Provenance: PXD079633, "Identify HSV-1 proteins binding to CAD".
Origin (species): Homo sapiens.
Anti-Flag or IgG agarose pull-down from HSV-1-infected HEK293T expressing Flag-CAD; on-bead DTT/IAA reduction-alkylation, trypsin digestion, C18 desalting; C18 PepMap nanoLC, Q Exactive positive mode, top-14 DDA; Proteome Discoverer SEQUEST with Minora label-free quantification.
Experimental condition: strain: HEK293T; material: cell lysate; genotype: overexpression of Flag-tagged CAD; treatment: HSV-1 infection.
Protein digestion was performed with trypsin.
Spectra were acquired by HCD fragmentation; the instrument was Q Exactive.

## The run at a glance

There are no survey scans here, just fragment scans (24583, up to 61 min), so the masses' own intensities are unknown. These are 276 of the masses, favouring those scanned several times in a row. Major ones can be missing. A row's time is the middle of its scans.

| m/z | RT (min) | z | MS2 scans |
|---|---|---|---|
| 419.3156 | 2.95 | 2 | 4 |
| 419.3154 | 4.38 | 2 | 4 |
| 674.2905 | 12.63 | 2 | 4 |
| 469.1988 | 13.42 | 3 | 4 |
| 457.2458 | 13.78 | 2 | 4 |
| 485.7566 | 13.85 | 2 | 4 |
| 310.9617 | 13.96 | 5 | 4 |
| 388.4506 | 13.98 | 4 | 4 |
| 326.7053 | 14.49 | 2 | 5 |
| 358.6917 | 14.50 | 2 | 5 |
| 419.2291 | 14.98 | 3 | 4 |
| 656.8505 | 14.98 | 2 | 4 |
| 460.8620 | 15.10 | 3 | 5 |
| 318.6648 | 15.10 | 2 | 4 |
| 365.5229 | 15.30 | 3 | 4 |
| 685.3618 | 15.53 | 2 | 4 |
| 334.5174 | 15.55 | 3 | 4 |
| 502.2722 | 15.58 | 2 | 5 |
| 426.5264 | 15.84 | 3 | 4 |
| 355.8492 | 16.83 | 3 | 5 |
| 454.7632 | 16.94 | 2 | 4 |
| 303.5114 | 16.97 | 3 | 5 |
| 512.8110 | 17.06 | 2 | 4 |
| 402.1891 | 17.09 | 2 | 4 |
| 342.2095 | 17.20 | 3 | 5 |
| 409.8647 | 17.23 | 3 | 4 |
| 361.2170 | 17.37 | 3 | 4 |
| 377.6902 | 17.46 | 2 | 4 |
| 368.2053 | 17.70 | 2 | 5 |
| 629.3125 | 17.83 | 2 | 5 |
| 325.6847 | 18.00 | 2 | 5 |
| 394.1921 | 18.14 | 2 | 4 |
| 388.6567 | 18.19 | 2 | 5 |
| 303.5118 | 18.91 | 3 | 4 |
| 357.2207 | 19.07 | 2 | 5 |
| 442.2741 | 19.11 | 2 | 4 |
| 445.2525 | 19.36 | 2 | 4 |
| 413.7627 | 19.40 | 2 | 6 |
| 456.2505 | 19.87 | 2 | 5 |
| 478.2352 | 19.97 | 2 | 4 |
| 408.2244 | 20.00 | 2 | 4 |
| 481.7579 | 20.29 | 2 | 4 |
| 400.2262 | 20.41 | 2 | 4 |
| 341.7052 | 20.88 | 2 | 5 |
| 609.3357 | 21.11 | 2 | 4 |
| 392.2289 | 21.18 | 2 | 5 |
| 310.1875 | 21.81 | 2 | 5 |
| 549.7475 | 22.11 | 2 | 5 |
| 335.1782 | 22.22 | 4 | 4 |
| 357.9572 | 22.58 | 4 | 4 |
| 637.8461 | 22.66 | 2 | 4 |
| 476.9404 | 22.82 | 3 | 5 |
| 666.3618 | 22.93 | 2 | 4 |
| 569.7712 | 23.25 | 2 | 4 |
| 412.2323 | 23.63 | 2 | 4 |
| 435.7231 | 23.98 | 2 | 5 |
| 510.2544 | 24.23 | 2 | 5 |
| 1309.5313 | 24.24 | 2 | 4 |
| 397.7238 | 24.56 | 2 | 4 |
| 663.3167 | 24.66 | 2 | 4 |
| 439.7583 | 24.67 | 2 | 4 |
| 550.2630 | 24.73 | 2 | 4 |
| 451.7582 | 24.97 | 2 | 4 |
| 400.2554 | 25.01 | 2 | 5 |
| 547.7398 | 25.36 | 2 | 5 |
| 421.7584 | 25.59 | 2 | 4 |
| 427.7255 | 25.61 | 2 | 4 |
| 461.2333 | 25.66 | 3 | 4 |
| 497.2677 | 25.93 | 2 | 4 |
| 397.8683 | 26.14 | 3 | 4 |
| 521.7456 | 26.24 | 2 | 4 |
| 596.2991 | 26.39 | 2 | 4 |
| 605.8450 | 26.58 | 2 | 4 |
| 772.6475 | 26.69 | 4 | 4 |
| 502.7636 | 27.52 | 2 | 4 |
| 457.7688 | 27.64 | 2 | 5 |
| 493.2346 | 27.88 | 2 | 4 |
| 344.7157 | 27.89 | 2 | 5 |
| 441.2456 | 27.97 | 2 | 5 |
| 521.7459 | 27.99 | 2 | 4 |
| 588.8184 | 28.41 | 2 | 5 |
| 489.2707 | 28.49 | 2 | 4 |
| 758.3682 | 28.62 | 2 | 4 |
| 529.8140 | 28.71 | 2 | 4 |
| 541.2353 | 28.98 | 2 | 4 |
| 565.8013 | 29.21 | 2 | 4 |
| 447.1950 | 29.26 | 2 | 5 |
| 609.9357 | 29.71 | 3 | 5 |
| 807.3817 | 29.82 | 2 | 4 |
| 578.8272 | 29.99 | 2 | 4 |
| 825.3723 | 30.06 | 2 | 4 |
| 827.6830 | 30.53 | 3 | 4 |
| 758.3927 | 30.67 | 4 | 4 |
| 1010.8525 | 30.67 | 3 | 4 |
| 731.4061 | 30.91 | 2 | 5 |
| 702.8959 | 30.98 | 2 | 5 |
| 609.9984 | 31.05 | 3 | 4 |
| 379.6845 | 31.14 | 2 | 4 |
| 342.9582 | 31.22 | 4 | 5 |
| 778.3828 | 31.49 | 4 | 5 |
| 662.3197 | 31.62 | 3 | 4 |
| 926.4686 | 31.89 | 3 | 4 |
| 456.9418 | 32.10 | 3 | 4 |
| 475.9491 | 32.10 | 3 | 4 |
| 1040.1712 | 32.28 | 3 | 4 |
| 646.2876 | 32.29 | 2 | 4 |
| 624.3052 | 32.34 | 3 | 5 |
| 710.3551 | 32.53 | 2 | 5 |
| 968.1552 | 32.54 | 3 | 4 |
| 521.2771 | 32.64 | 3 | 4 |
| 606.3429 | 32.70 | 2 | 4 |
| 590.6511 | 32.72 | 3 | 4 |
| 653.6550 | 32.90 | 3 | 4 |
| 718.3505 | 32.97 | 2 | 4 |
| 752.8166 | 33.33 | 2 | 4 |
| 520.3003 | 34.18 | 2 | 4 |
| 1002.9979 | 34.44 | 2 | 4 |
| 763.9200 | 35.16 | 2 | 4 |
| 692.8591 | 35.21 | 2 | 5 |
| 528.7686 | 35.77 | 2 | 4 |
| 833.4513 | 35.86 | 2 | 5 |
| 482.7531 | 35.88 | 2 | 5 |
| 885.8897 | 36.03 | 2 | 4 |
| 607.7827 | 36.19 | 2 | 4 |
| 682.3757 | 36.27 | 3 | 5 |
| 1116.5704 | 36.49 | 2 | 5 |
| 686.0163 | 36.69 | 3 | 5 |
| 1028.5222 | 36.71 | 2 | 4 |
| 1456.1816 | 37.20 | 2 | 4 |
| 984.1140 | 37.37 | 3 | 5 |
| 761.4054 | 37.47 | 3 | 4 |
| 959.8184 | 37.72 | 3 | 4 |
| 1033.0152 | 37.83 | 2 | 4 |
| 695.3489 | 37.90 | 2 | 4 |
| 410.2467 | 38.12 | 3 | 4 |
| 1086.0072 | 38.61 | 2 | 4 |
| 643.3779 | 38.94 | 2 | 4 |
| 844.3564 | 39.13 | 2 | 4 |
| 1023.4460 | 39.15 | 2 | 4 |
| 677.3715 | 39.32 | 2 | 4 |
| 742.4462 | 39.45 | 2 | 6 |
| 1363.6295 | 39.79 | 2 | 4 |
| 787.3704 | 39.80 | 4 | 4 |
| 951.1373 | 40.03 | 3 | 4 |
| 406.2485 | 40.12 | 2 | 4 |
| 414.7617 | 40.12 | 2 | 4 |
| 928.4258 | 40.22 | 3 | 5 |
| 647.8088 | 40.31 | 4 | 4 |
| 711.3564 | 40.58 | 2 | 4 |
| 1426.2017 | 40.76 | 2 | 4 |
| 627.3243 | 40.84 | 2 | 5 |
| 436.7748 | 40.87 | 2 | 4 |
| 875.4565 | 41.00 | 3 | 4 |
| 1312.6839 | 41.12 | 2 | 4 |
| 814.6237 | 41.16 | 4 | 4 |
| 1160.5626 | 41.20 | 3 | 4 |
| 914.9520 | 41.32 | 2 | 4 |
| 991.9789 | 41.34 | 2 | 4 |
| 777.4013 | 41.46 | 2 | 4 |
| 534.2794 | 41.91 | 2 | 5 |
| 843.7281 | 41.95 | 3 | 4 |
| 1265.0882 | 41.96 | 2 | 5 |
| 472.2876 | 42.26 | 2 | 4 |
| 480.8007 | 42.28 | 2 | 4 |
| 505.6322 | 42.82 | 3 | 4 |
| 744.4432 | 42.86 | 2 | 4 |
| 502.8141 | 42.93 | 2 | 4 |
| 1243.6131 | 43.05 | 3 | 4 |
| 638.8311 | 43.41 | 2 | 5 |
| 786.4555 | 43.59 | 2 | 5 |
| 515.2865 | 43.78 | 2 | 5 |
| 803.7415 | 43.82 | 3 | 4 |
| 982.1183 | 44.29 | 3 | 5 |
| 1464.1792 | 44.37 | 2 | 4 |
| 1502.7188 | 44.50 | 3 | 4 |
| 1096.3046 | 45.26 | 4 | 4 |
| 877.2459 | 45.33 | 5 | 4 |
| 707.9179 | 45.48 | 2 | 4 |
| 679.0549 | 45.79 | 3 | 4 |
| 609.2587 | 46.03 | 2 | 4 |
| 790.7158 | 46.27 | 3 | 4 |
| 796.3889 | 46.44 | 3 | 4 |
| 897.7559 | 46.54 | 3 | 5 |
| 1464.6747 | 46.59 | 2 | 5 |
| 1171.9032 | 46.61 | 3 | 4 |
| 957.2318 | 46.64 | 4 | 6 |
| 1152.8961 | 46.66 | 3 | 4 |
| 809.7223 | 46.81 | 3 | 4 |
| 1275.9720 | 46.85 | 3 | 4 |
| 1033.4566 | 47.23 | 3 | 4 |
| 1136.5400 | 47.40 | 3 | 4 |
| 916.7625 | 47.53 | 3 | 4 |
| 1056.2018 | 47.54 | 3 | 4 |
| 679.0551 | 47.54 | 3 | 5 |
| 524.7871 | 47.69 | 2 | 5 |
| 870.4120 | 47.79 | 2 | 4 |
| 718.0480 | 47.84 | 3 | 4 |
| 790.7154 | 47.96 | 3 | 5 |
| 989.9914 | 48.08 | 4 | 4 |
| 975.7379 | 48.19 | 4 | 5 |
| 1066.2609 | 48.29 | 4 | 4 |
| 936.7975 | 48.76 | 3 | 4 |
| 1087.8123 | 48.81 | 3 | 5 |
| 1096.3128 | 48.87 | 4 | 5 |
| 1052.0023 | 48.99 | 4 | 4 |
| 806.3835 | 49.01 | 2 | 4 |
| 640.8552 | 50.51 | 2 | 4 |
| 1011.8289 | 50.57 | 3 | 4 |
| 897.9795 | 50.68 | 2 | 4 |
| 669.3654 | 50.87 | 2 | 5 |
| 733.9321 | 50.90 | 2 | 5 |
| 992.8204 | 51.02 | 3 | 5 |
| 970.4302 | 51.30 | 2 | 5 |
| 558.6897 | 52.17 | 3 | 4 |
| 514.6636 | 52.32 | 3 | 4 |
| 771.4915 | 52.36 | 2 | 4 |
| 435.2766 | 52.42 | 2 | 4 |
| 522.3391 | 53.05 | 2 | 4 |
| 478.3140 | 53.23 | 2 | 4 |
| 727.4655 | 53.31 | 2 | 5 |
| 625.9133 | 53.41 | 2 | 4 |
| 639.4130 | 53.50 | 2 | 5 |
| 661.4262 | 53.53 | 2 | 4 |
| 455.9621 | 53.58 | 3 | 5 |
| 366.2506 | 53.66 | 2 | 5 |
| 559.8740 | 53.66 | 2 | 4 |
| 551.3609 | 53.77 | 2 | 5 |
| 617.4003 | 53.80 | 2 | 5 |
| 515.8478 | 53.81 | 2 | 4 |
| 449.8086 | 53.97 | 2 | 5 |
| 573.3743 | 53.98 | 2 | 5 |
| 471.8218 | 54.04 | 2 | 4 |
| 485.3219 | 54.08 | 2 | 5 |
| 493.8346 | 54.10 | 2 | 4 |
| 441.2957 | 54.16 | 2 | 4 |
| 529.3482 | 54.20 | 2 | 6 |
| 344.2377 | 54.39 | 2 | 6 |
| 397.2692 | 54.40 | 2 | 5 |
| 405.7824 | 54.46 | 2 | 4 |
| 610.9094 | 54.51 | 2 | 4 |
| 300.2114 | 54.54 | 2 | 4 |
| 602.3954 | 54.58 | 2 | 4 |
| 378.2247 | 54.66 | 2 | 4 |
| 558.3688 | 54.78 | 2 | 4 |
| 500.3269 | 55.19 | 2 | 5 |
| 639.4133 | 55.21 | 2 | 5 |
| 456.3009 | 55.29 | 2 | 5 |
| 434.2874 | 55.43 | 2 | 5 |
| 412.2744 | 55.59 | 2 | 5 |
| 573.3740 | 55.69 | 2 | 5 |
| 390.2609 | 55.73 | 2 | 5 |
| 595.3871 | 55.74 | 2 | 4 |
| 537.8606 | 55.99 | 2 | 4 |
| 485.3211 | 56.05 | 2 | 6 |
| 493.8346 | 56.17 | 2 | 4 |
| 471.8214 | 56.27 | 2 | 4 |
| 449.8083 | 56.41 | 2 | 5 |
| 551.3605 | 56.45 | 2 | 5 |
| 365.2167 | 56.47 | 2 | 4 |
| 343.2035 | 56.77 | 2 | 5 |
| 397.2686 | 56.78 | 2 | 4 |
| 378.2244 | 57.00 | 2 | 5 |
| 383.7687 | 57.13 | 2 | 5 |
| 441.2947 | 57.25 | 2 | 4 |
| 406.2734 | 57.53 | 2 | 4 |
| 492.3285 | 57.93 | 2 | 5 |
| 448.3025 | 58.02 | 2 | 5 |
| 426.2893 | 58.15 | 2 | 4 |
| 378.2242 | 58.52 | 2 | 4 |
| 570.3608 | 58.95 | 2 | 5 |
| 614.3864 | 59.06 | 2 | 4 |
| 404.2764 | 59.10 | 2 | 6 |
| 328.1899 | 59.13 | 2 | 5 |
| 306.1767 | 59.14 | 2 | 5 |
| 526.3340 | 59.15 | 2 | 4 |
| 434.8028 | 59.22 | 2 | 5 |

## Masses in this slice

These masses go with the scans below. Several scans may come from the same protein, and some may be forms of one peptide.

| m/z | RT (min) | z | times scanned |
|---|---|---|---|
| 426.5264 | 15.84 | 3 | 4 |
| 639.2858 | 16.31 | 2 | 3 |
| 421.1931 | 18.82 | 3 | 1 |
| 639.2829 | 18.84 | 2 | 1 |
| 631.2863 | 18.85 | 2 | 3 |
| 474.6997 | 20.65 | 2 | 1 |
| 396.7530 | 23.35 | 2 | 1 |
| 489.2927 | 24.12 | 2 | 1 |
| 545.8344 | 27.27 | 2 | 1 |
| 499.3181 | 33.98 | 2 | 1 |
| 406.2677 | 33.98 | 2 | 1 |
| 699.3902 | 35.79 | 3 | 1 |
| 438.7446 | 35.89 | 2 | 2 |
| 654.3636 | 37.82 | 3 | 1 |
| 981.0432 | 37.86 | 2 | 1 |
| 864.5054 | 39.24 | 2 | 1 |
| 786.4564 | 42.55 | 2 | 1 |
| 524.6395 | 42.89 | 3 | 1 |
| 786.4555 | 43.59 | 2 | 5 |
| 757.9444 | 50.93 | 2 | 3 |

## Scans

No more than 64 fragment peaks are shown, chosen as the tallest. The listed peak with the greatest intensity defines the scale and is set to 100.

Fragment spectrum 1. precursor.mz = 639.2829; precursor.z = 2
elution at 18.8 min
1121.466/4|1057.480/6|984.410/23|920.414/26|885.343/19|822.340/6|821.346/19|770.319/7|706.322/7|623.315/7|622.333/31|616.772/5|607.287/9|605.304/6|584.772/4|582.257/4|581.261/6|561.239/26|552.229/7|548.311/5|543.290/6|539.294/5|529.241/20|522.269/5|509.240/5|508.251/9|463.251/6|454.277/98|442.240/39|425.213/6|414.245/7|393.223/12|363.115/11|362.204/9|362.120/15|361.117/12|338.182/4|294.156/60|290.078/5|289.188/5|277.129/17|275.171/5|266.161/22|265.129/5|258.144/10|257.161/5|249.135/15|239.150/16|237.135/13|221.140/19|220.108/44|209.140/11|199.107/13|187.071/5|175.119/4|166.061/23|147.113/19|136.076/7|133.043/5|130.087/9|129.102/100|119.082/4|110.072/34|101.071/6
Peak labels: 147.113 is y1 +K, 275.171 is y2 +Q, 362.204 is y3 +S, 463.251 is y4 +T, 770.319 is y6 +C[Carbamidomethyl]M[Oxidation], 885.343 is y7 +D, 984.410 is y8 +V, 1121.466 is y9 +H, 561.239 is y9(2+), 294.156 is b2 +[Carbamidomethyl]-VH, 393.223 is b3 +V, 508.251 is b4 +D, 130.087 is y1-NH3, 257.161 is y2-H2O, 258.144 is y2-NH3, 706.322 is y6-CH4SO, 821.346 is y7-CH4SO, 920.414 is y8-CH4SO, 529.241 is y9-CH4SO(2+), 552.229 is y9-H2O(2+), 129.102 is a1, 266.161 is a2, 607.287 is prec-CH4SO(2+), 101.071 is imm Q, 110.072 is imm H, 133.043 is imm C(cam)
Proposed peptide: [Carbamidomethyl]-VHVDC[Carbamidomethyl]M[Oxidation]TSQK (confidence 85%)

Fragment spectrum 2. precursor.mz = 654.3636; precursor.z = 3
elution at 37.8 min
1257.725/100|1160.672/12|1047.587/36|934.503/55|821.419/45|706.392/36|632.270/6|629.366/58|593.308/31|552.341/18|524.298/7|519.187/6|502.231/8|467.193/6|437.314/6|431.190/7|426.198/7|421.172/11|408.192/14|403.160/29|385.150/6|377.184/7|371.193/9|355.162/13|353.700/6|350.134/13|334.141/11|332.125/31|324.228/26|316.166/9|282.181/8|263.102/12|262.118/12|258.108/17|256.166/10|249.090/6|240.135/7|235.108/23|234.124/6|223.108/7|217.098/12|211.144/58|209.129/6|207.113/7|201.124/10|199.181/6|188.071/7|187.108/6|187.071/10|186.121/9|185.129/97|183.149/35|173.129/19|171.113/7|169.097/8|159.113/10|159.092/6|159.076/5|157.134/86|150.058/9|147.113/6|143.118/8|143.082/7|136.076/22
Peak labels: 147.113 is y1 +K, 408.192 is y3 +C[Carbamidomethyl]T, 593.308 is y4 +K[Carbamidomethyl], 706.392 is y5 +I, 353.700 is y5(2+), 821.419 is y6 +D, 934.503 is y7 +I, 1047.587 is y8 +I, 524.298 is y8(2+), 1160.672 is y9 +L, 1257.725 is y10 +P, 629.366 is y10(2+), 185.129 is b2 +LA, 256.166 is b3 +A, 371.193 is b4 +D, 157.134 is a2, 143.082 is int. AA, 159.076 is int. AD-CO, 159.113 is int. SV-CO, 169.097 is int. SV-H2O, 183.149 is int. PL-CO, 187.071 is int. AD, 187.108 is int. SV, 207.113 is int. FS-CO, 211.144 is int. PL, 217.098 is int. FS-H2O, 235.108 is int. FS, 258.108 is int. AAD, 263.102 is int. DF, 324.228 is int. PLI, 332.125 is int. DFS-H2O, 334.141 is int. ADF, 350.134 is int. DFS, 421.172 is int. ADFS, 437.314 is int. PLII, 552.341 is int. PLIID
Proposed peptide: LAADFSVPLIIDIK[Carbamidomethyl]C[Carbamidomethyl]TK (confidence 90%)

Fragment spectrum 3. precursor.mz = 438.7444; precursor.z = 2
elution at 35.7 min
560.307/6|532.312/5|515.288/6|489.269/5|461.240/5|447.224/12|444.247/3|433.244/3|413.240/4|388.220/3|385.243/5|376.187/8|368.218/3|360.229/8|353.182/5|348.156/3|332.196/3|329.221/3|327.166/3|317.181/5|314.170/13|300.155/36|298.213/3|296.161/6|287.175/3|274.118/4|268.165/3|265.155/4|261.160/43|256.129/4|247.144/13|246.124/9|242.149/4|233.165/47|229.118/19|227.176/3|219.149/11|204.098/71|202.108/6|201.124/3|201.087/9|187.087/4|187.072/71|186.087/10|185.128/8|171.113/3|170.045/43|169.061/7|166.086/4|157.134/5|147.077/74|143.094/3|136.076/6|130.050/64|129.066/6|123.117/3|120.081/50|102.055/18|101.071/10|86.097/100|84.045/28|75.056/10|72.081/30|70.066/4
Peak labels: 147.077 is y1 +Q, 204.098 is y2 +G, 317.181 is y3 +L, 388.220 is y4 +A, 261.160 is b2 +LF, 360.229 is b3 +V, 489.269 is b4 +E, 560.307 is b5 +A, 129.066 is y1-H2O, 130.050 is y1-NH3, 186.087 is y2-H2O, 187.072 is y2-NH3, 300.155 is y3-NH3, 233.165 is a2, 532.312 is a5, 157.134 is int. AL-CO, 171.113 is int. LG, 185.128 is int. AL, 201.087 is int. EA, 201.124 is int. VE-CO, 219.149 is int. FV-CO, 229.118 is int. VE, 242.149 is int. ALG, 247.144 is int. FV, 296.161 is int. EAL-H2O, 314.170 is int. EAL, 376.187 is int. FVE, 413.240 is int. VEAL, 447.224 is int. FVEA, 72.081 is imm V, 84.045 is imm E-H2O, 86.097 is imm L/I, 101.071 is imm Q, 102.055 is imm E, 120.081 is imm F
Proposed peptide: LFVEALGQ (confidence 99%)

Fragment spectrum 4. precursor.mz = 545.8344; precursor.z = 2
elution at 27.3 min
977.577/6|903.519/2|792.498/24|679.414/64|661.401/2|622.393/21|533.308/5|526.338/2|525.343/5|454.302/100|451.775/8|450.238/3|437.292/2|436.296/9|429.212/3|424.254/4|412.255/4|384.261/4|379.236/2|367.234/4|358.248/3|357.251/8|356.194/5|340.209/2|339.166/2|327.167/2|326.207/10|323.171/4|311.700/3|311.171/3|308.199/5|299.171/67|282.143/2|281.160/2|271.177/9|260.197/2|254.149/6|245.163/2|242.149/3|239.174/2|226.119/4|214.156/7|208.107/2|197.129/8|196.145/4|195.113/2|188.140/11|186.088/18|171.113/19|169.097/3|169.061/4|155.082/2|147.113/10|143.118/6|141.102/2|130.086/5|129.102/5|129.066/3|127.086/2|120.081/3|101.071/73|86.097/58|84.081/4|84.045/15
Peak labels: 147.113 is y1 +K, 260.197 is y2 +L, 357.251 is y3 +P, 454.302 is y4 +P, 525.343 is y5 +A, 622.393 is y6 +P, 311.700 is y6(2+), 679.414 is y7 +G, 340.209 is y7(2+), 792.498 is y8 +I, 977.577 is y10 +GQ, 171.113 is b2 +LG, 299.171 is b3 +Q, 412.255 is b4 +I, 129.102 is y1-H2O, 130.086 is y1-NH3, 281.160 is b3-H2O, 282.143 is b3-NH3, 143.118 is a2, 271.177 is a3, 384.261 is a4, 127.086 is int. GP-CO, 141.102 is int. PA-CO, 155.082 is int. GP, 169.097 is int. PA, 186.088 is int. GQ, 195.113 is int. PP, 214.156 is int. QI-CO, 226.119 is int. GPA, 242.149 is int. QI, 308.199 is int. PPL, 323.171 is int. GPAP, 356.194 is int. GQIG, 379.236 is int. APPL, 84.045 is imm Q-NH3, 84.081 is imm K-NH3, 86.097 is imm L/I, 101.071 is imm Q
Proposed peptide: LGQIGPAPPLK (confidence 99%)

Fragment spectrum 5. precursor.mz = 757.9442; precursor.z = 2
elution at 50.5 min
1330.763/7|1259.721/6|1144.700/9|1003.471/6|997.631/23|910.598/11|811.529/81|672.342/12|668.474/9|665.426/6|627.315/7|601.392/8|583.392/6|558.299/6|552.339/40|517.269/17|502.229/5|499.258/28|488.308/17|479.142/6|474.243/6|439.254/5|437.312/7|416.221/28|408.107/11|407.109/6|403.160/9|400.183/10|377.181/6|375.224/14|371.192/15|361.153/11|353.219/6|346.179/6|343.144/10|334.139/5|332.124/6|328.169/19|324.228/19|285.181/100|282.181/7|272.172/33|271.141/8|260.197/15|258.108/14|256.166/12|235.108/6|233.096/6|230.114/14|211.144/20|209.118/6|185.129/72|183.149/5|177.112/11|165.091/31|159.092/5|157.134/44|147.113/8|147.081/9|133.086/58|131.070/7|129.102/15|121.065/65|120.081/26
Relative to scan 2, the neutral mass is about 446.20 Da lighter. The peaks in common include that scan's b2, b3, b4 and y1. Moved by the same mass: scan 2's y5 to 260.197 (y2 here), y6 to 375.224 (y3 here), y7 to 488.308 (y4 here), y8 to 601.392 (y5 here), y10 to 811.529 (y7 here).
Peak labels: 147.113 is y1 +K, 260.197 is y2 +I, 375.224 is y3 +D, 488.308 is y4 +I, 601.392 is y5 +I, 811.529 is y7 +PL, 910.598 is y8 +V, 997.631 is y9 +S, 1144.700 is y10 +F, 1259.721 is y11 +D, 1330.763 is y12 +A, 185.129 is b2 +LA, 256.166 is b3 +A, 371.192 is b4 +D, 129.102 is y1-H2O, 157.134 is a2, 258.108 is int. AAD, 324.228 is int. PLI, 334.139 is int. ADF, 437.312 is int. PLII, 552.339 is int. PLIID, 665.426 is int. PLIIDI, 120.081 is imm F
Proposed peptide: LAADFSVPLIIDIK (confidence 99%)

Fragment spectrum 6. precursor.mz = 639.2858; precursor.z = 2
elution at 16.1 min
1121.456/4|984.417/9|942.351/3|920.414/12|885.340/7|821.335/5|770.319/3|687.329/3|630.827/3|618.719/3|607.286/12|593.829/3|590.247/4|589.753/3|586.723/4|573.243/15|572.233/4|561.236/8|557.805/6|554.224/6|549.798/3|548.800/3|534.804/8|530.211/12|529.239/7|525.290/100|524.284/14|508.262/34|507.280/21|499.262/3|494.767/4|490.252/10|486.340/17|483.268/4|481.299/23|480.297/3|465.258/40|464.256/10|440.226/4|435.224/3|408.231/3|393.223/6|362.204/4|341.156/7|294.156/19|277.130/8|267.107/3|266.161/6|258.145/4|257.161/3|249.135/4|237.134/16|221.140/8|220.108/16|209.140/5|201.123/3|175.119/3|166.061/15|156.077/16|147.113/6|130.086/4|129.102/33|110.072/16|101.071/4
Peak labels: 147.113 is y1 +K, 362.204 is y3 +SQ, 770.319 is y6 +C[Carbamidomethyl]M[Oxidation]T, 885.340 is y7 +D, 984.417 is y8 +V, 1121.456 is y9 +H, 561.236 is y9(2+), 294.156 is b2 +[Carbamidomethyl]-VH, 393.223 is b3 +V, 130.086 is y1-NH3, 257.161 is y2-H2O, 258.145 is y2-NH3, 920.414 is y8-CH4SO, 529.239 is y9-CH4SO(2+), 129.102 is a1, 266.161 is a2, 607.286 is prec-CH4SO(2+), 101.071 is imm Q, 110.072 is imm H
Proposed peptide: [Carbamidomethyl]-VHVDC[Carbamidomethyl]M[Oxidation]TSQK (confidence 35%)

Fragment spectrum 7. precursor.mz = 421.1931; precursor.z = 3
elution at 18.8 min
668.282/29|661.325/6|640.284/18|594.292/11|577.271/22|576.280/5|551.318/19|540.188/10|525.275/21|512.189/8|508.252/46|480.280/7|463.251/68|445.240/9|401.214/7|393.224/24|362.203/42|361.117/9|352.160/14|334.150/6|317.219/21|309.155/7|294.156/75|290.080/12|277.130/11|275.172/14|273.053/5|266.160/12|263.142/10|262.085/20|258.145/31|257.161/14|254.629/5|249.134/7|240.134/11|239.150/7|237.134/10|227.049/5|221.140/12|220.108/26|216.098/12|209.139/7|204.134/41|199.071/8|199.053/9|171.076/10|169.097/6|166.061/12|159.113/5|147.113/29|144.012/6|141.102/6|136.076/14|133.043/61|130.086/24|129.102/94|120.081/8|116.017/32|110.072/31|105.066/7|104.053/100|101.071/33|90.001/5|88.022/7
Relative to scan 1, this peptide measures about 15.99 Da lighter. Shared peaks include that scan's b2, b3, b4, y1, y2, y3 and y4.
Peak labels: 147.113 is y1 +K, 275.172 is y2 +Q, 362.203 is y3 +S, 463.251 is y4 +T, 594.292 is y5 +M, 294.156 is b2 +[Carbamidomethyl]-VH, 393.224 is b3 +V, 508.252 is b4 +D, 254.629 is b4(2+), 668.282 is b5 +C[Carbamidomethyl], 130.086 is y1-NH3, 257.161 is y2-H2O, 258.145 is y2-NH3, 445.240 is y4-H2O, 576.280 is y5-H2O, 129.102 is a1, 266.160 is a2, 640.284 is a5, 209.139 is int. HV-CO, 216.098 is int. SQ, 237.134 is int. HV, 352.160 is int. HVD, 512.189 is int. HVDC[Carbamidomethyl], 101.071 is imm Q, 104.053 is imm M, 110.072 is imm H, 133.043 is imm C(cam)
Proposed peptide: [Carbamidomethyl]-VHVDC[Carbamidomethyl]MTSQK (confidence 55%); or VH[Carbamidomethyl]VDC[Carbamidomethyl]MTSQK (confidence 15%)
Localization is not certain.

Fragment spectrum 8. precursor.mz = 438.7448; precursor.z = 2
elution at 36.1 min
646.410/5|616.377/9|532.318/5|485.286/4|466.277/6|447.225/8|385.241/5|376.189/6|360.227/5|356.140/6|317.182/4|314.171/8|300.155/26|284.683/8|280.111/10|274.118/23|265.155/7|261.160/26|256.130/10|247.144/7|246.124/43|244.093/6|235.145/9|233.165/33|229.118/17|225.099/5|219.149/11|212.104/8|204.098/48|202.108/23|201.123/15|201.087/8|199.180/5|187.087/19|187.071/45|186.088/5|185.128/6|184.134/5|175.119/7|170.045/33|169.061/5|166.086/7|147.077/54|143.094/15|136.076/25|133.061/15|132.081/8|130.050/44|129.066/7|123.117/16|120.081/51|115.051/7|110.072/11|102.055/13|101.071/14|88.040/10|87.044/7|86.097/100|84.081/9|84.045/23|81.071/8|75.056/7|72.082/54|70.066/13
Same precursor as scan 3 and at about the same time. The peaks in common include that scan's b2, b3, y1, y2 and y3.
Peak labels: 147.077 is y1 +Q, 204.098 is y2 +G, 317.182 is y3 +L, 261.160 is b2 +LF, 360.227 is b3 +V, 129.066 is y1-H2O, 130.050 is y1-NH3, 186.088 is y2-H2O, 187.071 is y2-NH3, 300.155 is y3-NH3, 233.165 is a2, 185.128 is int. AL, 201.087 is int. EA, 201.123 is int. VE-CO, 219.149 is int. FV-CO, 229.118 is int. VE, 247.144 is int. FV, 314.171 is int. EAL, 376.189 is int. FVE, 447.225 is int. FVEA, 72.082 is imm V, 84.045 is imm E-H2O, 86.097 is imm L/I, 101.071 is imm Q, 102.055 is imm E, 120.081 is imm F
Proposed peptide: LFVEALGQ (confidence 95%)

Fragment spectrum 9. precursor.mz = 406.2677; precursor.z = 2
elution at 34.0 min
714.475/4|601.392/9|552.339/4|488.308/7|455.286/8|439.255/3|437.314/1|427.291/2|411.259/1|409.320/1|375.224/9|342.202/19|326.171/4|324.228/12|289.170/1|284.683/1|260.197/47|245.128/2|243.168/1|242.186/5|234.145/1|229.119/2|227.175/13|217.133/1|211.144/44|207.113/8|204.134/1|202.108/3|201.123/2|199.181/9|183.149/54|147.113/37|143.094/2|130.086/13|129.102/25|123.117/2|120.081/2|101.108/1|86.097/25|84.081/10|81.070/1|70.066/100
Relative to scan 5, this peptide measures about 703.35 Da lighter. The peaks in common include scan 5's y1, y2, y3, y4 and y5.
Peak labels: 147.113 is y1 +K, 260.197 is y2 +I, 375.224 is y3 +D, 488.308 is y4 +I, 601.392 is y5 +I, 714.475 is y6 +L, 211.144 is b2 +PL, 324.228 is b3 +I, 437.314 is b4 +I, 552.339 is b5 +D, 129.102 is y1-H2O, 130.086 is y1-NH3, 242.186 is y2-H2O, 243.168 is y2-NH3, 183.149 is a2, 409.320 is a4, 199.181 is int. LI-CO, 201.123 is int. ID-CO, 227.175 is int. LI, 229.119 is int. ID, 342.202 is int. IID, 455.286 is int. LIID, 70.066 is imm P, 84.081 is imm K-NH3, 86.097 is imm L/I, 101.108 is imm K
Proposed peptide: PLIIDIK (confidence 99%)

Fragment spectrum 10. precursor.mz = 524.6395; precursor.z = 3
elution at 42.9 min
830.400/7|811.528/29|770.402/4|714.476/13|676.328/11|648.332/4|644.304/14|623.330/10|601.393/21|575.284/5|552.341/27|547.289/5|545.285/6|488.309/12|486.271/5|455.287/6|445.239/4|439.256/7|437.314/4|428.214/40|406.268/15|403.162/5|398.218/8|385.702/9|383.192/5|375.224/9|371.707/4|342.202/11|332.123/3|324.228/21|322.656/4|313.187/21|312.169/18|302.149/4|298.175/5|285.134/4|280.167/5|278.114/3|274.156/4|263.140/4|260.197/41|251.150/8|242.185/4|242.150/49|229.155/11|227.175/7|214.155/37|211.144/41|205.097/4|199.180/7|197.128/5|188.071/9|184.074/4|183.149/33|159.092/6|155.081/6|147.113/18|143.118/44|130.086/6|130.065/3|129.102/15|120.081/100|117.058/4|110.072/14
Against scan 5, this peptide measures about 57.02 Da heavier. Recurring here: that scan's y1, y2, y3, y4, y5 and y7. Moved by the same mass: scan 5's b2 to 242.150, b3 to 313.187, b4 to 428.214.
Peak labels: 147.113 is y1 +K, 260.197 is y2 +I, 375.224 is y3 +D, 488.309 is y4 +I, 601.393 is y5 +I, 714.476 is y6 +L, 811.528 is y7 +P, 406.268 is y7(2+), 242.150 is b2 +[Carbamidomethyl]-LA, 313.187 is b3 +A, 428.214 is b4 +D, 575.284 is b5 +F, 129.102 is y1-H2O, 130.086 is y1-NH3, 242.185 is y2-H2O, 644.304 is b6-H2O, 143.118 is a1, 214.155 is a2, 547.289 is a5, 183.149 is int. PL-CO, 197.128 is int. VP, 199.180 is int. LI-CO, 211.144 is int. PL, 227.175 is int. LI, 324.228 is int. PLI, 342.202 is int. IID, 437.314 is int. PLII, 455.287 is int. LIID, 552.341 is int. PLIID, 120.081 is imm F
Proposed peptide: [Carbamidomethyl]-LAADFSVPLIIDIK (confidence 75%)

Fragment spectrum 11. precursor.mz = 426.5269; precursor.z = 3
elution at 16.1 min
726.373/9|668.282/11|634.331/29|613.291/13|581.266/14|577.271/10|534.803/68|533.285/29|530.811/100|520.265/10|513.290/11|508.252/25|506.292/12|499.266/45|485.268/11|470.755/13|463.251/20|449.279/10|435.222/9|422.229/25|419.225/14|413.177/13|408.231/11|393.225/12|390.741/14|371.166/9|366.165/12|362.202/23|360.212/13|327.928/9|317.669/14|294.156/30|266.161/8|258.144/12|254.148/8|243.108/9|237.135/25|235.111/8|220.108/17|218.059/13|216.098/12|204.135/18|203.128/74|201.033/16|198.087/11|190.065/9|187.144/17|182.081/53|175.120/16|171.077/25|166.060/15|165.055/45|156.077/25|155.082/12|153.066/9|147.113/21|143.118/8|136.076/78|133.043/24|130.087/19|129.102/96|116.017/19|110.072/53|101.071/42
Peak labels: 147.113 is y1 +K, 362.202 is y3 +SQ, 463.251 is y4 +T, 294.156 is b2 +[Carbamidomethyl]-VH, 393.225 is b3 +V, 508.252 is b4 +D, 668.282 is b5 +C[Carbamidomethyl], 130.087 is y1-NH3, 258.144 is y2-NH3, 129.102 is a1, 266.161 is a2, 101.071 is imm Q, 110.072 is imm H, 133.043 is imm C(cam)
Proposed peptide: [Carbamidomethyl]-VHVDC[Carbamidomethyl]M[Oxidation]TSQK (confidence 35%); or VH[Carbamidomethyl]VDC[Carbamidomethyl]M[Oxidation]TSQK (confidence 15%); or VHVD[Carbamidomethyl]C[Carbamidomethyl]M[Oxidation]TSQK (confidence 10%)
Localization is not certain.

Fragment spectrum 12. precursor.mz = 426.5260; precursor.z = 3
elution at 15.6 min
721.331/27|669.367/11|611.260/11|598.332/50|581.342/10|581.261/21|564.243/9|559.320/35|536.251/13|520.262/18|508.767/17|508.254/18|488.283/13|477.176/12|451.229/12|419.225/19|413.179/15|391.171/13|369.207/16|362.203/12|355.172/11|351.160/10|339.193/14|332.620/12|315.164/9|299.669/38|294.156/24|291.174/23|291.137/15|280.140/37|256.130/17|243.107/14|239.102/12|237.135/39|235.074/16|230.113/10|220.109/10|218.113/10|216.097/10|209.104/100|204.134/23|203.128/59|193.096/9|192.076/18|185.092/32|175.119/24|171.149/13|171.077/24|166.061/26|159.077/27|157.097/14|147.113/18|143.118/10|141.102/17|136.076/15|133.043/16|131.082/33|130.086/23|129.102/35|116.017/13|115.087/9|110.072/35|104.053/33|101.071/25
Peak labels: no ion series assigned
Proposed peptide: unidentified

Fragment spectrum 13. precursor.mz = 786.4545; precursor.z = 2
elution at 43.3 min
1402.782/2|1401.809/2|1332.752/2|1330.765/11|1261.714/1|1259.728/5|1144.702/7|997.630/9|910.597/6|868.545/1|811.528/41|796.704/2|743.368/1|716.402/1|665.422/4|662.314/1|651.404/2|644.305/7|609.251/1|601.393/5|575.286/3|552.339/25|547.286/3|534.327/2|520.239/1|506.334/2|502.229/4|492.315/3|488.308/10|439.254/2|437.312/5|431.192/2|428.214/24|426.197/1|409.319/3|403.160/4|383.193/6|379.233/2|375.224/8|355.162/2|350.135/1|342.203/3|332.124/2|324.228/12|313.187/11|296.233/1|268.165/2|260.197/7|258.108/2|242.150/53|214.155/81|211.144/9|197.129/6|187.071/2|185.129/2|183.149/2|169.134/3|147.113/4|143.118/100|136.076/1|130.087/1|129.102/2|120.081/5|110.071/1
Compared with scan 5, the neutral mass is about 57.02 Da heavier. Recurring here: scan 5's y4, y5, y7, y8, y9, y10, y11 and y12. Shifted by that mass: that scan's b2 to 242.150, b3 to 313.187, b4 to 428.214.
Peak labels: 147.113 is y1 +K, 260.197 is y2 +I, 375.224 is y3 +D, 488.308 is y4 +I, 601.393 is y5 +I, 811.528 is y7 +PL, 910.597 is y8 +V, 997.630 is y9 +S, 1144.702 is y10 +F, 1259.728 is y11 +D, 1330.765 is y12 +A, 1401.809 is y13 +A, 242.150 is b2 +[Carbamidomethyl]-LA, 313.187 is b3 +A, 428.214 is b4 +D, 575.286 is b5 +F, 662.314 is b6 +S, 129.102 is y1-H2O, 130.087 is y1-NH3, 644.305 is b6-H2O, 743.368 is b7-H2O, 143.118 is a1, 214.155 is a2, 547.286 is a5, 169.134 is int. VP-CO, 183.149 is int. PL-CO, 187.071 is int. AD, 197.129 is int. VP, 211.144 is int. PL, 258.108 is int. AAD, 324.228 is int. PLI, 332.124 is int. DFS-H2O, 342.203 is int. IID, 350.135 is int. DFS, 437.312 is int. PLII, 552.339 is int. PLIID, 665.422 is int. PLIIDI, 120.081 is imm F
Proposed peptide: [Carbamidomethyl]-LAADFSVPLIIDIK (confidence 90%)

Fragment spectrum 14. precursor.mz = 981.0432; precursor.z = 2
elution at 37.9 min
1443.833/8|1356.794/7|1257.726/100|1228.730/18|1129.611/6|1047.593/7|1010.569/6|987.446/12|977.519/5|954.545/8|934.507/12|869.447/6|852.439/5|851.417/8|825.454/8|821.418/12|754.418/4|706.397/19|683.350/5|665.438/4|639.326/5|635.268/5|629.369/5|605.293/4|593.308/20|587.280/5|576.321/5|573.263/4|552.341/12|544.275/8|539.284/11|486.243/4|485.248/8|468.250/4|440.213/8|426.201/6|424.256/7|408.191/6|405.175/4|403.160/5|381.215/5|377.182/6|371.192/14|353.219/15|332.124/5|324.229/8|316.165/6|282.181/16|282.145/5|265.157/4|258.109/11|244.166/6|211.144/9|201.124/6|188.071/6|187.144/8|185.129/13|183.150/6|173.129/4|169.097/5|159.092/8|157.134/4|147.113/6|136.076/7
Same neutral mass as scan 2, at another charge and at about the same time. Shared peaks include that scan's y3, y4, y5, y6, y7, y8, y10 and y10(2+).
Peak labels: 147.113 is y1 +K, 408.191 is y3 +C[Carbamidomethyl]T, 593.308 is y4 +K[Carbamidomethyl], 706.397 is y5 +I, 821.418 is y6 +D, 934.507 is y7 +I, 1047.593 is y8 +I, 1257.726 is y10 +PL, 629.369 is y10(2+), 1356.794 is y11 +V, 1443.833 is y12 +S, 185.129 is b2 +LA, 371.192 is b4 +AD, 605.293 is b6 +FS, 587.280 is b6-H2O, 157.134 is a2, 183.150 is int. PL-CO, 211.144 is int. PL, 258.109 is int. AAD, 324.229 is int. PLI, 405.175 is int. AADF, 552.341 is int. PLIID
Proposed peptide: LAADFSVPLIIDIK[Carbamidomethyl]C[Carbamidomethyl]TK (confidence 90%)

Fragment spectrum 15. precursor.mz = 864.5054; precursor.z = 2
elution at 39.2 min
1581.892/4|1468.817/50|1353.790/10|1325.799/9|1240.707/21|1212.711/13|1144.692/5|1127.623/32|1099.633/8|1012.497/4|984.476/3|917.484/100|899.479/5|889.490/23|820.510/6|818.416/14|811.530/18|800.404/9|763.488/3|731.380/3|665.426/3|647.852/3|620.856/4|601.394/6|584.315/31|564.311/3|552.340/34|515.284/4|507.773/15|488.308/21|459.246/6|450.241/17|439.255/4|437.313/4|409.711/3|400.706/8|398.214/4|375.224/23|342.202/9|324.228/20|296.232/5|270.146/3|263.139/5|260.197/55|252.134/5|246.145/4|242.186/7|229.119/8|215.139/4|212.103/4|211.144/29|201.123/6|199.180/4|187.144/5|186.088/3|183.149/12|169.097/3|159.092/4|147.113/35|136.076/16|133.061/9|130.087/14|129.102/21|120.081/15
Peak labels: 147.113 is y1 +K, 260.197 is y2 +I, 375.224 is y3 +D, 488.308 is y4 +I, 601.394 is y5 +I, 811.530 is y7 +PL, 1144.692 is y10 +FSV, 584.315 is b5, 731.380 is b6 +F, 818.416 is b7 +S, 409.711 is b7(2+), 917.484 is b8 +V, 459.246 is b8(2+), 507.773 is b9(2+) +P, 1127.623 is b10 +L, 564.311 is b10(2+), 1240.707 is b11 +I, 620.856 is b11(2+), 1353.790 is b12 +I, 1468.817 is b13 +D, 1581.892 is b14 +I, 129.102 is y1-H2O, 130.087 is y1-NH3, 242.186 is y2-H2O, 800.404 is b7-H2O, 400.706 is b7-H2O(2+), 899.479 is b8-H2O, 450.241 is b8-H2O(2+), 889.490 is a8, 1099.633 is a10, 1212.711 is a11, 1325.799 is a12, 183.149 is int. PL-CO, 201.123 is int. ID-CO, 211.144 is int. PL, 229.119 is int. ID, 324.228 is int. PLI, 342.202 is int. IID, 437.313 is int. PLII, 552.340 is int. PLIID, 665.426 is int. PLIIDI, 120.081 is imm F
Proposed peptide: RLAAD[Carbamidomethyl]FSVPLIIDIK (confidence 40%); or [Carbamidomethyl]-RLAADFSVPLIIDIK (confidence 10%)
Localization is not certain.

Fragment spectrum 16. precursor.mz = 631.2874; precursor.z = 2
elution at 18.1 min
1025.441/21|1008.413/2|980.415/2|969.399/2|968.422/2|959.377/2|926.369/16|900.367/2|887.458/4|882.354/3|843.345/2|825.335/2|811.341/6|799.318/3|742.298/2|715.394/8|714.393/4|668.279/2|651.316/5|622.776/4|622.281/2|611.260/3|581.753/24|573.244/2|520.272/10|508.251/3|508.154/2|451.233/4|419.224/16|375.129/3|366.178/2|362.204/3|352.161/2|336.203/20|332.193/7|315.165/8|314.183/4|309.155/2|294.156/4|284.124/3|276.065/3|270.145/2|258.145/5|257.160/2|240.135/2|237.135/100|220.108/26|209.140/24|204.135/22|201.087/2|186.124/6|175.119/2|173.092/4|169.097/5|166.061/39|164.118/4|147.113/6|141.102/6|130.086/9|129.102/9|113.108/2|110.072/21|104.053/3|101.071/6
Peak labels: no ion series assigned
Proposed peptide: unassigned

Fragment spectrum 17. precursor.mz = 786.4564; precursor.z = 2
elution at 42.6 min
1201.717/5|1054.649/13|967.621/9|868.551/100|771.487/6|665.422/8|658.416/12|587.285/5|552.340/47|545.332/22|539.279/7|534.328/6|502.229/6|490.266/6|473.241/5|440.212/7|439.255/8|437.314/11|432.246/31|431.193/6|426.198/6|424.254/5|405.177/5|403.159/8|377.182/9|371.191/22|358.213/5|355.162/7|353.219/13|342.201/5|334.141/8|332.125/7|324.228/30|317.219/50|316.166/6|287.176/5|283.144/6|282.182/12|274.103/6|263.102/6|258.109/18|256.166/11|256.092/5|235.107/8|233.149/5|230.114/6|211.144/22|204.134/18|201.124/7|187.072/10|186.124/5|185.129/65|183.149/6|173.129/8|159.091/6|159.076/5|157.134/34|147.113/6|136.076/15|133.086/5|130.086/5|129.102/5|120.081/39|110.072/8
Against scan 5, the neutral mass is about 57.02 Da heavier. Recurring here: scan 5's b2, b3 and b4. Moved by the same mass: scan 5's y1 to 204.134, y2 to 317.219, y3 to 432.246, y4 to 545.332, y5 to 658.416.
Peak labels: 204.134 is y1 +K[Carbamidomethyl], 317.219 is y2 +I, 432.246 is y3 +D, 545.332 is y4 +I, 658.416 is y5 +I, 868.551 is y7 +PL, 967.621 is y8 +V, 1054.649 is y9 +S, 1201.717 is y10 +F, 185.129 is b2 +LA, 256.166 is b3 +A, 371.191 is b4 +D, 186.124 is y1-H2O, 587.285 is b6-H2O, 157.134 is a2, 159.076 is int. AD-CO, 183.149 is int. PL-CO, 187.072 is int. AD, 211.144 is int. PL, 235.107 is int. FS, 258.109 is int. AAD, 263.102 is int. DF, 324.228 is int. PLI, 334.141 is int. ADF, 342.201 is int. IID, 405.177 is int. AADF, 437.314 is int. PLII, 552.340 is int. PLIID, 665.422 is int. PLIIDI, 120.081 is imm F
Proposed peptide: LAADFSVPLIIDIK[Carbamidomethyl] (confidence 65%)

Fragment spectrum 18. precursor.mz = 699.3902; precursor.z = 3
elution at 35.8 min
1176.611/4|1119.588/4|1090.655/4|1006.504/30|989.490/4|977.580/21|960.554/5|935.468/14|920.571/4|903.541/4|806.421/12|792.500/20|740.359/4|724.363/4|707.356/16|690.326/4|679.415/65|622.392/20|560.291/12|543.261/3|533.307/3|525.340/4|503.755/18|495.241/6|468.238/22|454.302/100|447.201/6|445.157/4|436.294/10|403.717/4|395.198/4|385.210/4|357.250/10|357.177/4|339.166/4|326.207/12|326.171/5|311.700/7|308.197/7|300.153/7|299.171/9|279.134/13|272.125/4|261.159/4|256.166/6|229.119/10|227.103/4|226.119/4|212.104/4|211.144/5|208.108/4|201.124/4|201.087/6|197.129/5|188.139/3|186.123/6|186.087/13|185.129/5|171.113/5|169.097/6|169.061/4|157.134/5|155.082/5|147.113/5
Peak labels: 147.113 is y1 +K, 357.250 is y3 +PL, 454.302 is y4 +P, 525.340 is y5 +A, 622.392 is y6 +P, 311.700 is y6(2+), 679.415 is y7 +G, 792.500 is y8 +I, 977.580 is y10 +GQ, 1090.655 is y11 +L, 447.201 is b3 +[Carbamidomethyl]-C[Carbamidomethyl]TK, 560.291 is b4 +L, 707.356 is b5 +F, 806.421 is b6 +V, 403.717 is b6(2+), 935.468 is b7 +E, 468.238 is b7(2+), 1006.504 is b8 +A, 503.755 is b8(2+), 1119.588 is b9 +L, 1176.611 is b10 +G, 436.294 is y4-H2O, 960.554 is y10-NH3, 543.261 is b4-NH3, 690.326 is b5-NH3, 495.241 is b8-NH3(2+), 155.082 is int. GP, 157.134 is int. AL-CO, 169.097 is int. PA, 171.113 is int. LG, 185.129 is int. AL, 186.087 is int. GQ, 201.087 is int. EA, 201.124 is int. VE-CO, 211.144 is int. PL, 226.119 is int. GPA, 229.119 is int. VE, 261.159 is int. LF, 299.171 is int. LGQ, 308.197 is int. PPL
Proposed peptide: [Carbamidomethyl]-C[Carbamidomethyl]TKLFVEALGQIGPAPPLK (confidence 40%); or C[Carbamidomethyl]TK[Carbamidomethyl]LFVEALGQIGPAPPLK (confidence 30%)
Localization is not certain.

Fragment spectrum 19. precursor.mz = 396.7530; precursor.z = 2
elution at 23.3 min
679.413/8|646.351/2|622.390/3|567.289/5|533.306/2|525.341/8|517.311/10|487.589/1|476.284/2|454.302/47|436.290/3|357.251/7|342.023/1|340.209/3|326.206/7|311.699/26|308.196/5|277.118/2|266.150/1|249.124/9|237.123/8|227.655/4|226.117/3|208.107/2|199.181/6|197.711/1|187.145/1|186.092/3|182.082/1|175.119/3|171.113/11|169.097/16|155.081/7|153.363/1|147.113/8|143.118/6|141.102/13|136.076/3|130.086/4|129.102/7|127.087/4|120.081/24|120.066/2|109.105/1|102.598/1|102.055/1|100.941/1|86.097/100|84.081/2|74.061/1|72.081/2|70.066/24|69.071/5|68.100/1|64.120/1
Compared with scan 4, this peptide measures about 298.16 Da lighter. Recurring here: scan 4's y1, y3, y4, y5, y6, y6(2+), y7 and y7(2+).
Peak labels: 147.113 is y1 +K, 357.251 is y3 +PL, 454.302 is y4 +P, 227.655 is y4(2+), 525.341 is y5 +A, 622.390 is y6 +P, 311.699 is y6(2+), 679.413 is y7 +G, 340.209 is y7(2+), 171.113 is b2 +IG, 533.306 is b6, 129.102 is y1-H2O, 130.086 is y1-NH3, 436.290 is y4-H2O, 143.118 is a2, 127.087 is int. GP-CO, 141.102 is int. PA-CO, 155.081 is int. GP, 169.097 is int. PA, 226.117 is int. GPA, 266.150 is int. PAP, 308.196 is int. PPL, 476.284 is int. PAPPL, 70.066 is imm P, 84.081 is imm K-NH3, 86.097 is imm L/I
Proposed peptide: IGPAPPLK (confidence 99%)

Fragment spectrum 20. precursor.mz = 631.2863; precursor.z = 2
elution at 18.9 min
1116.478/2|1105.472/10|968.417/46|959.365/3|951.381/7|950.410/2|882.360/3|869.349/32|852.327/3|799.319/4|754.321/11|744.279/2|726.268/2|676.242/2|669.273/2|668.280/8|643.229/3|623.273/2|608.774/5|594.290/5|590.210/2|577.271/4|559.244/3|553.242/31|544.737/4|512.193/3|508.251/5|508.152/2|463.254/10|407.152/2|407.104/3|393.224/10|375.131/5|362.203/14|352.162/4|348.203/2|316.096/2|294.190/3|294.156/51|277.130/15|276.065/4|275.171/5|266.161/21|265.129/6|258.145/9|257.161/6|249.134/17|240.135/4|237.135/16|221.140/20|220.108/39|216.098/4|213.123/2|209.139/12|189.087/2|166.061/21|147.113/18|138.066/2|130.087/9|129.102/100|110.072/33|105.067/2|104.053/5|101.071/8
Against scan 1, this peptide measures about 15.99 Da lighter. The peaks in common include scan 1's b2, b3, b4, y1, y2, y3 and y4. Shifted by that mass, divided by the ion's charge: that scan's y6 to 754.321, y7 to 869.349, y8 to 968.417, y9 to 1105.472, y9(2+) to 553.242.
Peak labels: 147.113 is y1 +K, 275.171 is y2 +Q, 362.203 is y3 +S, 463.254 is y4 +T, 594.290 is y5 +M, 754.321 is y6 +C[Carbamidomethyl], 869.349 is y7 +D, 968.417 is y8 +V, 1105.472 is y9 +H, 553.242 is y9(2+), 294.156 is b2 +[Carbamidomethyl]-VH, 393.224 is b3 +V, 508.251 is b4 +D, 668.280 is b5 +C[Carbamidomethyl], 799.319 is b6 +M, 130.087 is y1-NH3, 257.161 is y2-H2O, 258.145 is y2-NH3, 852.327 is y7-NH3, 950.410 is y8-H2O, 951.381 is y8-NH3, 882.360 is b7-H2O, 129.102 is a1, 266.161 is a2, 189.087 is int. TS, 209.139 is int. HV-CO, 216.098 is int. SQ, 237.135 is int. HV, 276.065 is int. DC[Carbamidomethyl], 352.162 is int. HVD, 375.131 is int. VDC[Carbamidomethyl], 407.104 is int. DC[Carbamidomethyl]M, 508.152 is int. DC[Carbamidomethyl]MT, 512.193 is int. HVDC[Carbamidomethyl], 101.071 is imm Q, 104.053 is imm M, 110.072 is imm H
Proposed peptide: [Carbamidomethyl]-VHVDC[Carbamidomethyl]MTSQK (confidence 80%)

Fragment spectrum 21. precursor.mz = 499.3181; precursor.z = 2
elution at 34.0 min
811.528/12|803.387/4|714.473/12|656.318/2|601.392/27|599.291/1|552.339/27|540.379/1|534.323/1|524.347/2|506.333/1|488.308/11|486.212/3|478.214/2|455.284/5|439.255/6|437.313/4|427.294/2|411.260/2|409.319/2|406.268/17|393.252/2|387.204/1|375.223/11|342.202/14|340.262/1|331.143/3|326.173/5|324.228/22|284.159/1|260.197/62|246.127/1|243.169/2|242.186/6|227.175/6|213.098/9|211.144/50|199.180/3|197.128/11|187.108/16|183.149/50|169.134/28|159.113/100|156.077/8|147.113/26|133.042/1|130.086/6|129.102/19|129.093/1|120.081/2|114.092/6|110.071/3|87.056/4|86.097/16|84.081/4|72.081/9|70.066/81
Relative to scan 9, this peptide measures about 186.10 Da heavier. Recurring here: that scan's y1, y2, y3, y4, y5 and y6.
Peak labels: 147.113 is y1 +K, 260.197 is y2 +I, 375.223 is y3 +D, 488.308 is y4 +I, 601.392 is y5 +I, 714.473 is y6 +L, 811.528 is y7 +P, 406.268 is y7(2+), 187.108 is b2 +SV, 284.159 is b3 +P, 129.102 is y1-H2O, 130.086 is y1-NH3, 242.186 is y2-H2O, 243.169 is y2-NH3, 159.113 is a2, 169.134 is int. VP-CO, 183.149 is int. PL-CO, 197.128 is int. VP, 199.180 is int. LI-CO, 211.144 is int. PL, 227.175 is int. LI, 324.228 is int. PLI, 342.202 is int. IID, 437.313 is int. PLII, 455.284 is int. LIID, 552.339 is int. PLIID, 70.066 is imm P, 72.081 is imm V, 84.081 is imm K-NH3, 86.097 is imm L/I
Proposed peptide: SVPLIIDIK (confidence 99%)

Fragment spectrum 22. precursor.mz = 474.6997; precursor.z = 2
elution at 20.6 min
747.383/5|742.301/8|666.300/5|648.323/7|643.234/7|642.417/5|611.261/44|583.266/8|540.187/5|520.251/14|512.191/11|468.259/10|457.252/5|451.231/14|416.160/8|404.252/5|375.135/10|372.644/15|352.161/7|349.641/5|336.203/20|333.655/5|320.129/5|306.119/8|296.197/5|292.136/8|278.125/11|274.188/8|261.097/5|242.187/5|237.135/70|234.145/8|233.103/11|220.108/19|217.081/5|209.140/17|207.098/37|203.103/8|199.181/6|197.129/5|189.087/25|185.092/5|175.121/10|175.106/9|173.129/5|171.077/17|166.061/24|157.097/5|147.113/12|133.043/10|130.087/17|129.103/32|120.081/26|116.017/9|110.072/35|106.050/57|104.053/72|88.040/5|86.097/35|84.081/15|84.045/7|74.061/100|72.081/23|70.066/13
Peak labels: 106.050 is y1 +S, 207.098 is y2 +T, 237.135 is b2 +VH, 336.203 is b3 +V, 451.231 is b4 +D, 611.261 is b5 +C[Carbamidomethyl], 742.301 is b6 +M, 88.040 is y1-H2O, 189.087 is y2-H2O, 320.129 is y3-H2O, 416.160 is y7-H2O(2+), 209.140 is a2, 583.266 is a5, 352.161 is int. HVD, 375.135 is int. VDC[Carbamidomethyl], 512.191 is int. HVDC[Carbamidomethyl], 72.081 is imm V, 74.061 is imm T, 104.053 is imm M, 110.072 is imm H, 133.043 is imm C(cam)
Proposed peptide: VHVDC[Carbamidomethyl]MTS (confidence 99%)

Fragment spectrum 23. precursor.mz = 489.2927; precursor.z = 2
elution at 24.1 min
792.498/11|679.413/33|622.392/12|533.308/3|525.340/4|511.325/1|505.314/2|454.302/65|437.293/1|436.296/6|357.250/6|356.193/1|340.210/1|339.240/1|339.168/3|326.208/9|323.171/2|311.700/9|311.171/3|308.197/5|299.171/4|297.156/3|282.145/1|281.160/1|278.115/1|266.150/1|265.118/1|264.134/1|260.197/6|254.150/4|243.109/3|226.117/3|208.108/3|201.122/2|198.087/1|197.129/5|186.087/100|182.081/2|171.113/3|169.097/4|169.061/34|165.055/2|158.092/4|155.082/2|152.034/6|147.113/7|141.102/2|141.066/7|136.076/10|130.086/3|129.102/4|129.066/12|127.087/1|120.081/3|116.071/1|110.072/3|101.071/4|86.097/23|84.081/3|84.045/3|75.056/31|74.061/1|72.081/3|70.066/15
Relative to scan 4, the neutral mass is about 113.08 Da lighter. Recurring here: scan 4's y3, y4, y5, y6, y6(2+), y7, y7(2+) and y8. Shifted by that mass: scan 4's b3 to 186.087 (b2 here), b4 to 299.171 (b3 here).
Peak labels: 147.113 is y1 +K, 260.197 is y2 +L, 357.250 is y3 +P, 454.302 is y4 +P, 525.340 is y5 +A, 622.392 is y6 +P, 311.700 is y6(2+), 679.413 is y7 +G, 340.210 is y7(2+), 792.498 is y8 +I, 186.087 is b2 +GQ, 299.171 is b3 +I, 356.193 is b4 +G, 129.102 is y1-H2O, 130.086 is y1-NH3, 339.240 is y3-H2O, 169.061 is b2-NH3, 281.160 is b3-H2O, 282.145 is b3-NH3, 339.168 is b4-NH3, 158.092 is a2, 127.087 is int. GP-CO, 141.102 is int. PA-CO, 155.082 is int. GP, 169.097 is int. PA, 171.113 is int. IG, 226.117 is int. GPA, 266.150 is int. PAP, 308.197 is int. PPL, 323.171 is int. GPAP, 70.066 is imm P, 84.045 is imm Q-NH3, 84.081 is imm K-NH3, 86.097 is imm L/I, 101.071 is imm Q
Proposed peptide: GQIGPAPPLK (confidence 99%)

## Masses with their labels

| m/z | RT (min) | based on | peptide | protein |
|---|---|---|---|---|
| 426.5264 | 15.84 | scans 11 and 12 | [Carbamidomethyl]-VHVDC[Carbamidomethyl]M[Oxidation]TSQK (only a guess) | CAD, if the peptide is right |
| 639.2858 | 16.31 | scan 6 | [Carbamidomethyl]-VHVDC[Carbamidomethyl]M[Oxidation]TSQK (only a guess) | CAD, if the peptide is right |
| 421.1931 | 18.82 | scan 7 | [Carbamidomethyl]-VHVDC[Carbamidomethyl]MTSQK (uncertain) | CAD, if the peptide is right |
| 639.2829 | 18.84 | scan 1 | [Carbamidomethyl]-VHVDC[Carbamidomethyl]M[Oxidation]TSQK | CAD |
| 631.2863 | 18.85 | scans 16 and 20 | [Carbamidomethyl]-VHVDC[Carbamidomethyl]MTSQK (uncertain) | CAD, if the peptide is right |
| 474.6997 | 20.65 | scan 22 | VHVDC[Carbamidomethyl]MTS | CAD |
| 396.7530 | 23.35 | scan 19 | IGPAPPLK | CAD |
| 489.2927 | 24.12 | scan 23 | GQIGPAPPLK | CAD |
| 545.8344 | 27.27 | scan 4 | LGQIGPAPPLK | CAD |
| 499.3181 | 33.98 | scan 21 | SVPLIIDIK | CAD |
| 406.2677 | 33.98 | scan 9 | PLIIDIK | CAD (or a close relative) |
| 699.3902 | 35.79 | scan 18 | [Carbamidomethyl]-C[Carbamidomethyl]TKLFVEALGQIGPAPPLK (only a guess) | CAD, if the peptide is right |
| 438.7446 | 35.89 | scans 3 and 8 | LFVEALGQ | CAD |
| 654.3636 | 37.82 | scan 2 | LAADFSVPLIIDIK[Carbamidomethyl]C[Carbamidomethyl]TK | CAD |
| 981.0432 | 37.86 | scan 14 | LAADFSVPLIIDIK[Carbamidomethyl]C[Carbamidomethyl]TK | CAD |
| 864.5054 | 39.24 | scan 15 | RLAAD[Carbamidomethyl]FSVPLIIDIK (only a guess) | CAD, if the peptide is right |
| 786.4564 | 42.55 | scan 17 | LAADFSVPLIIDIK[Carbamidomethyl] (uncertain) | CAD, if the peptide is right |
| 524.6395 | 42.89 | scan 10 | [Carbamidomethyl]-LAADFSVPLIIDIK (uncertain) | CAD, if the peptide is right |
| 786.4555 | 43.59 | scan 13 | [Carbamidomethyl]-LAADFSVPLIIDIK | CAD |
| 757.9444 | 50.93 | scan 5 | LAADFSVPLIIDIK | CAD |

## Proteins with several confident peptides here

- Scans 1, 2, 3, 4, 5, 8, 9, 13, 14, 19, 21, 22 and 23: 10 peptides of Multifunctional protein CAD (CAD, P27708). These scans cover residues 1418-1460 of its 2225 residues. 1 of the peptides could also come from a close relative. Scans 6, 7, 10, 11, 15, 17, 18 and 20 may belong here too.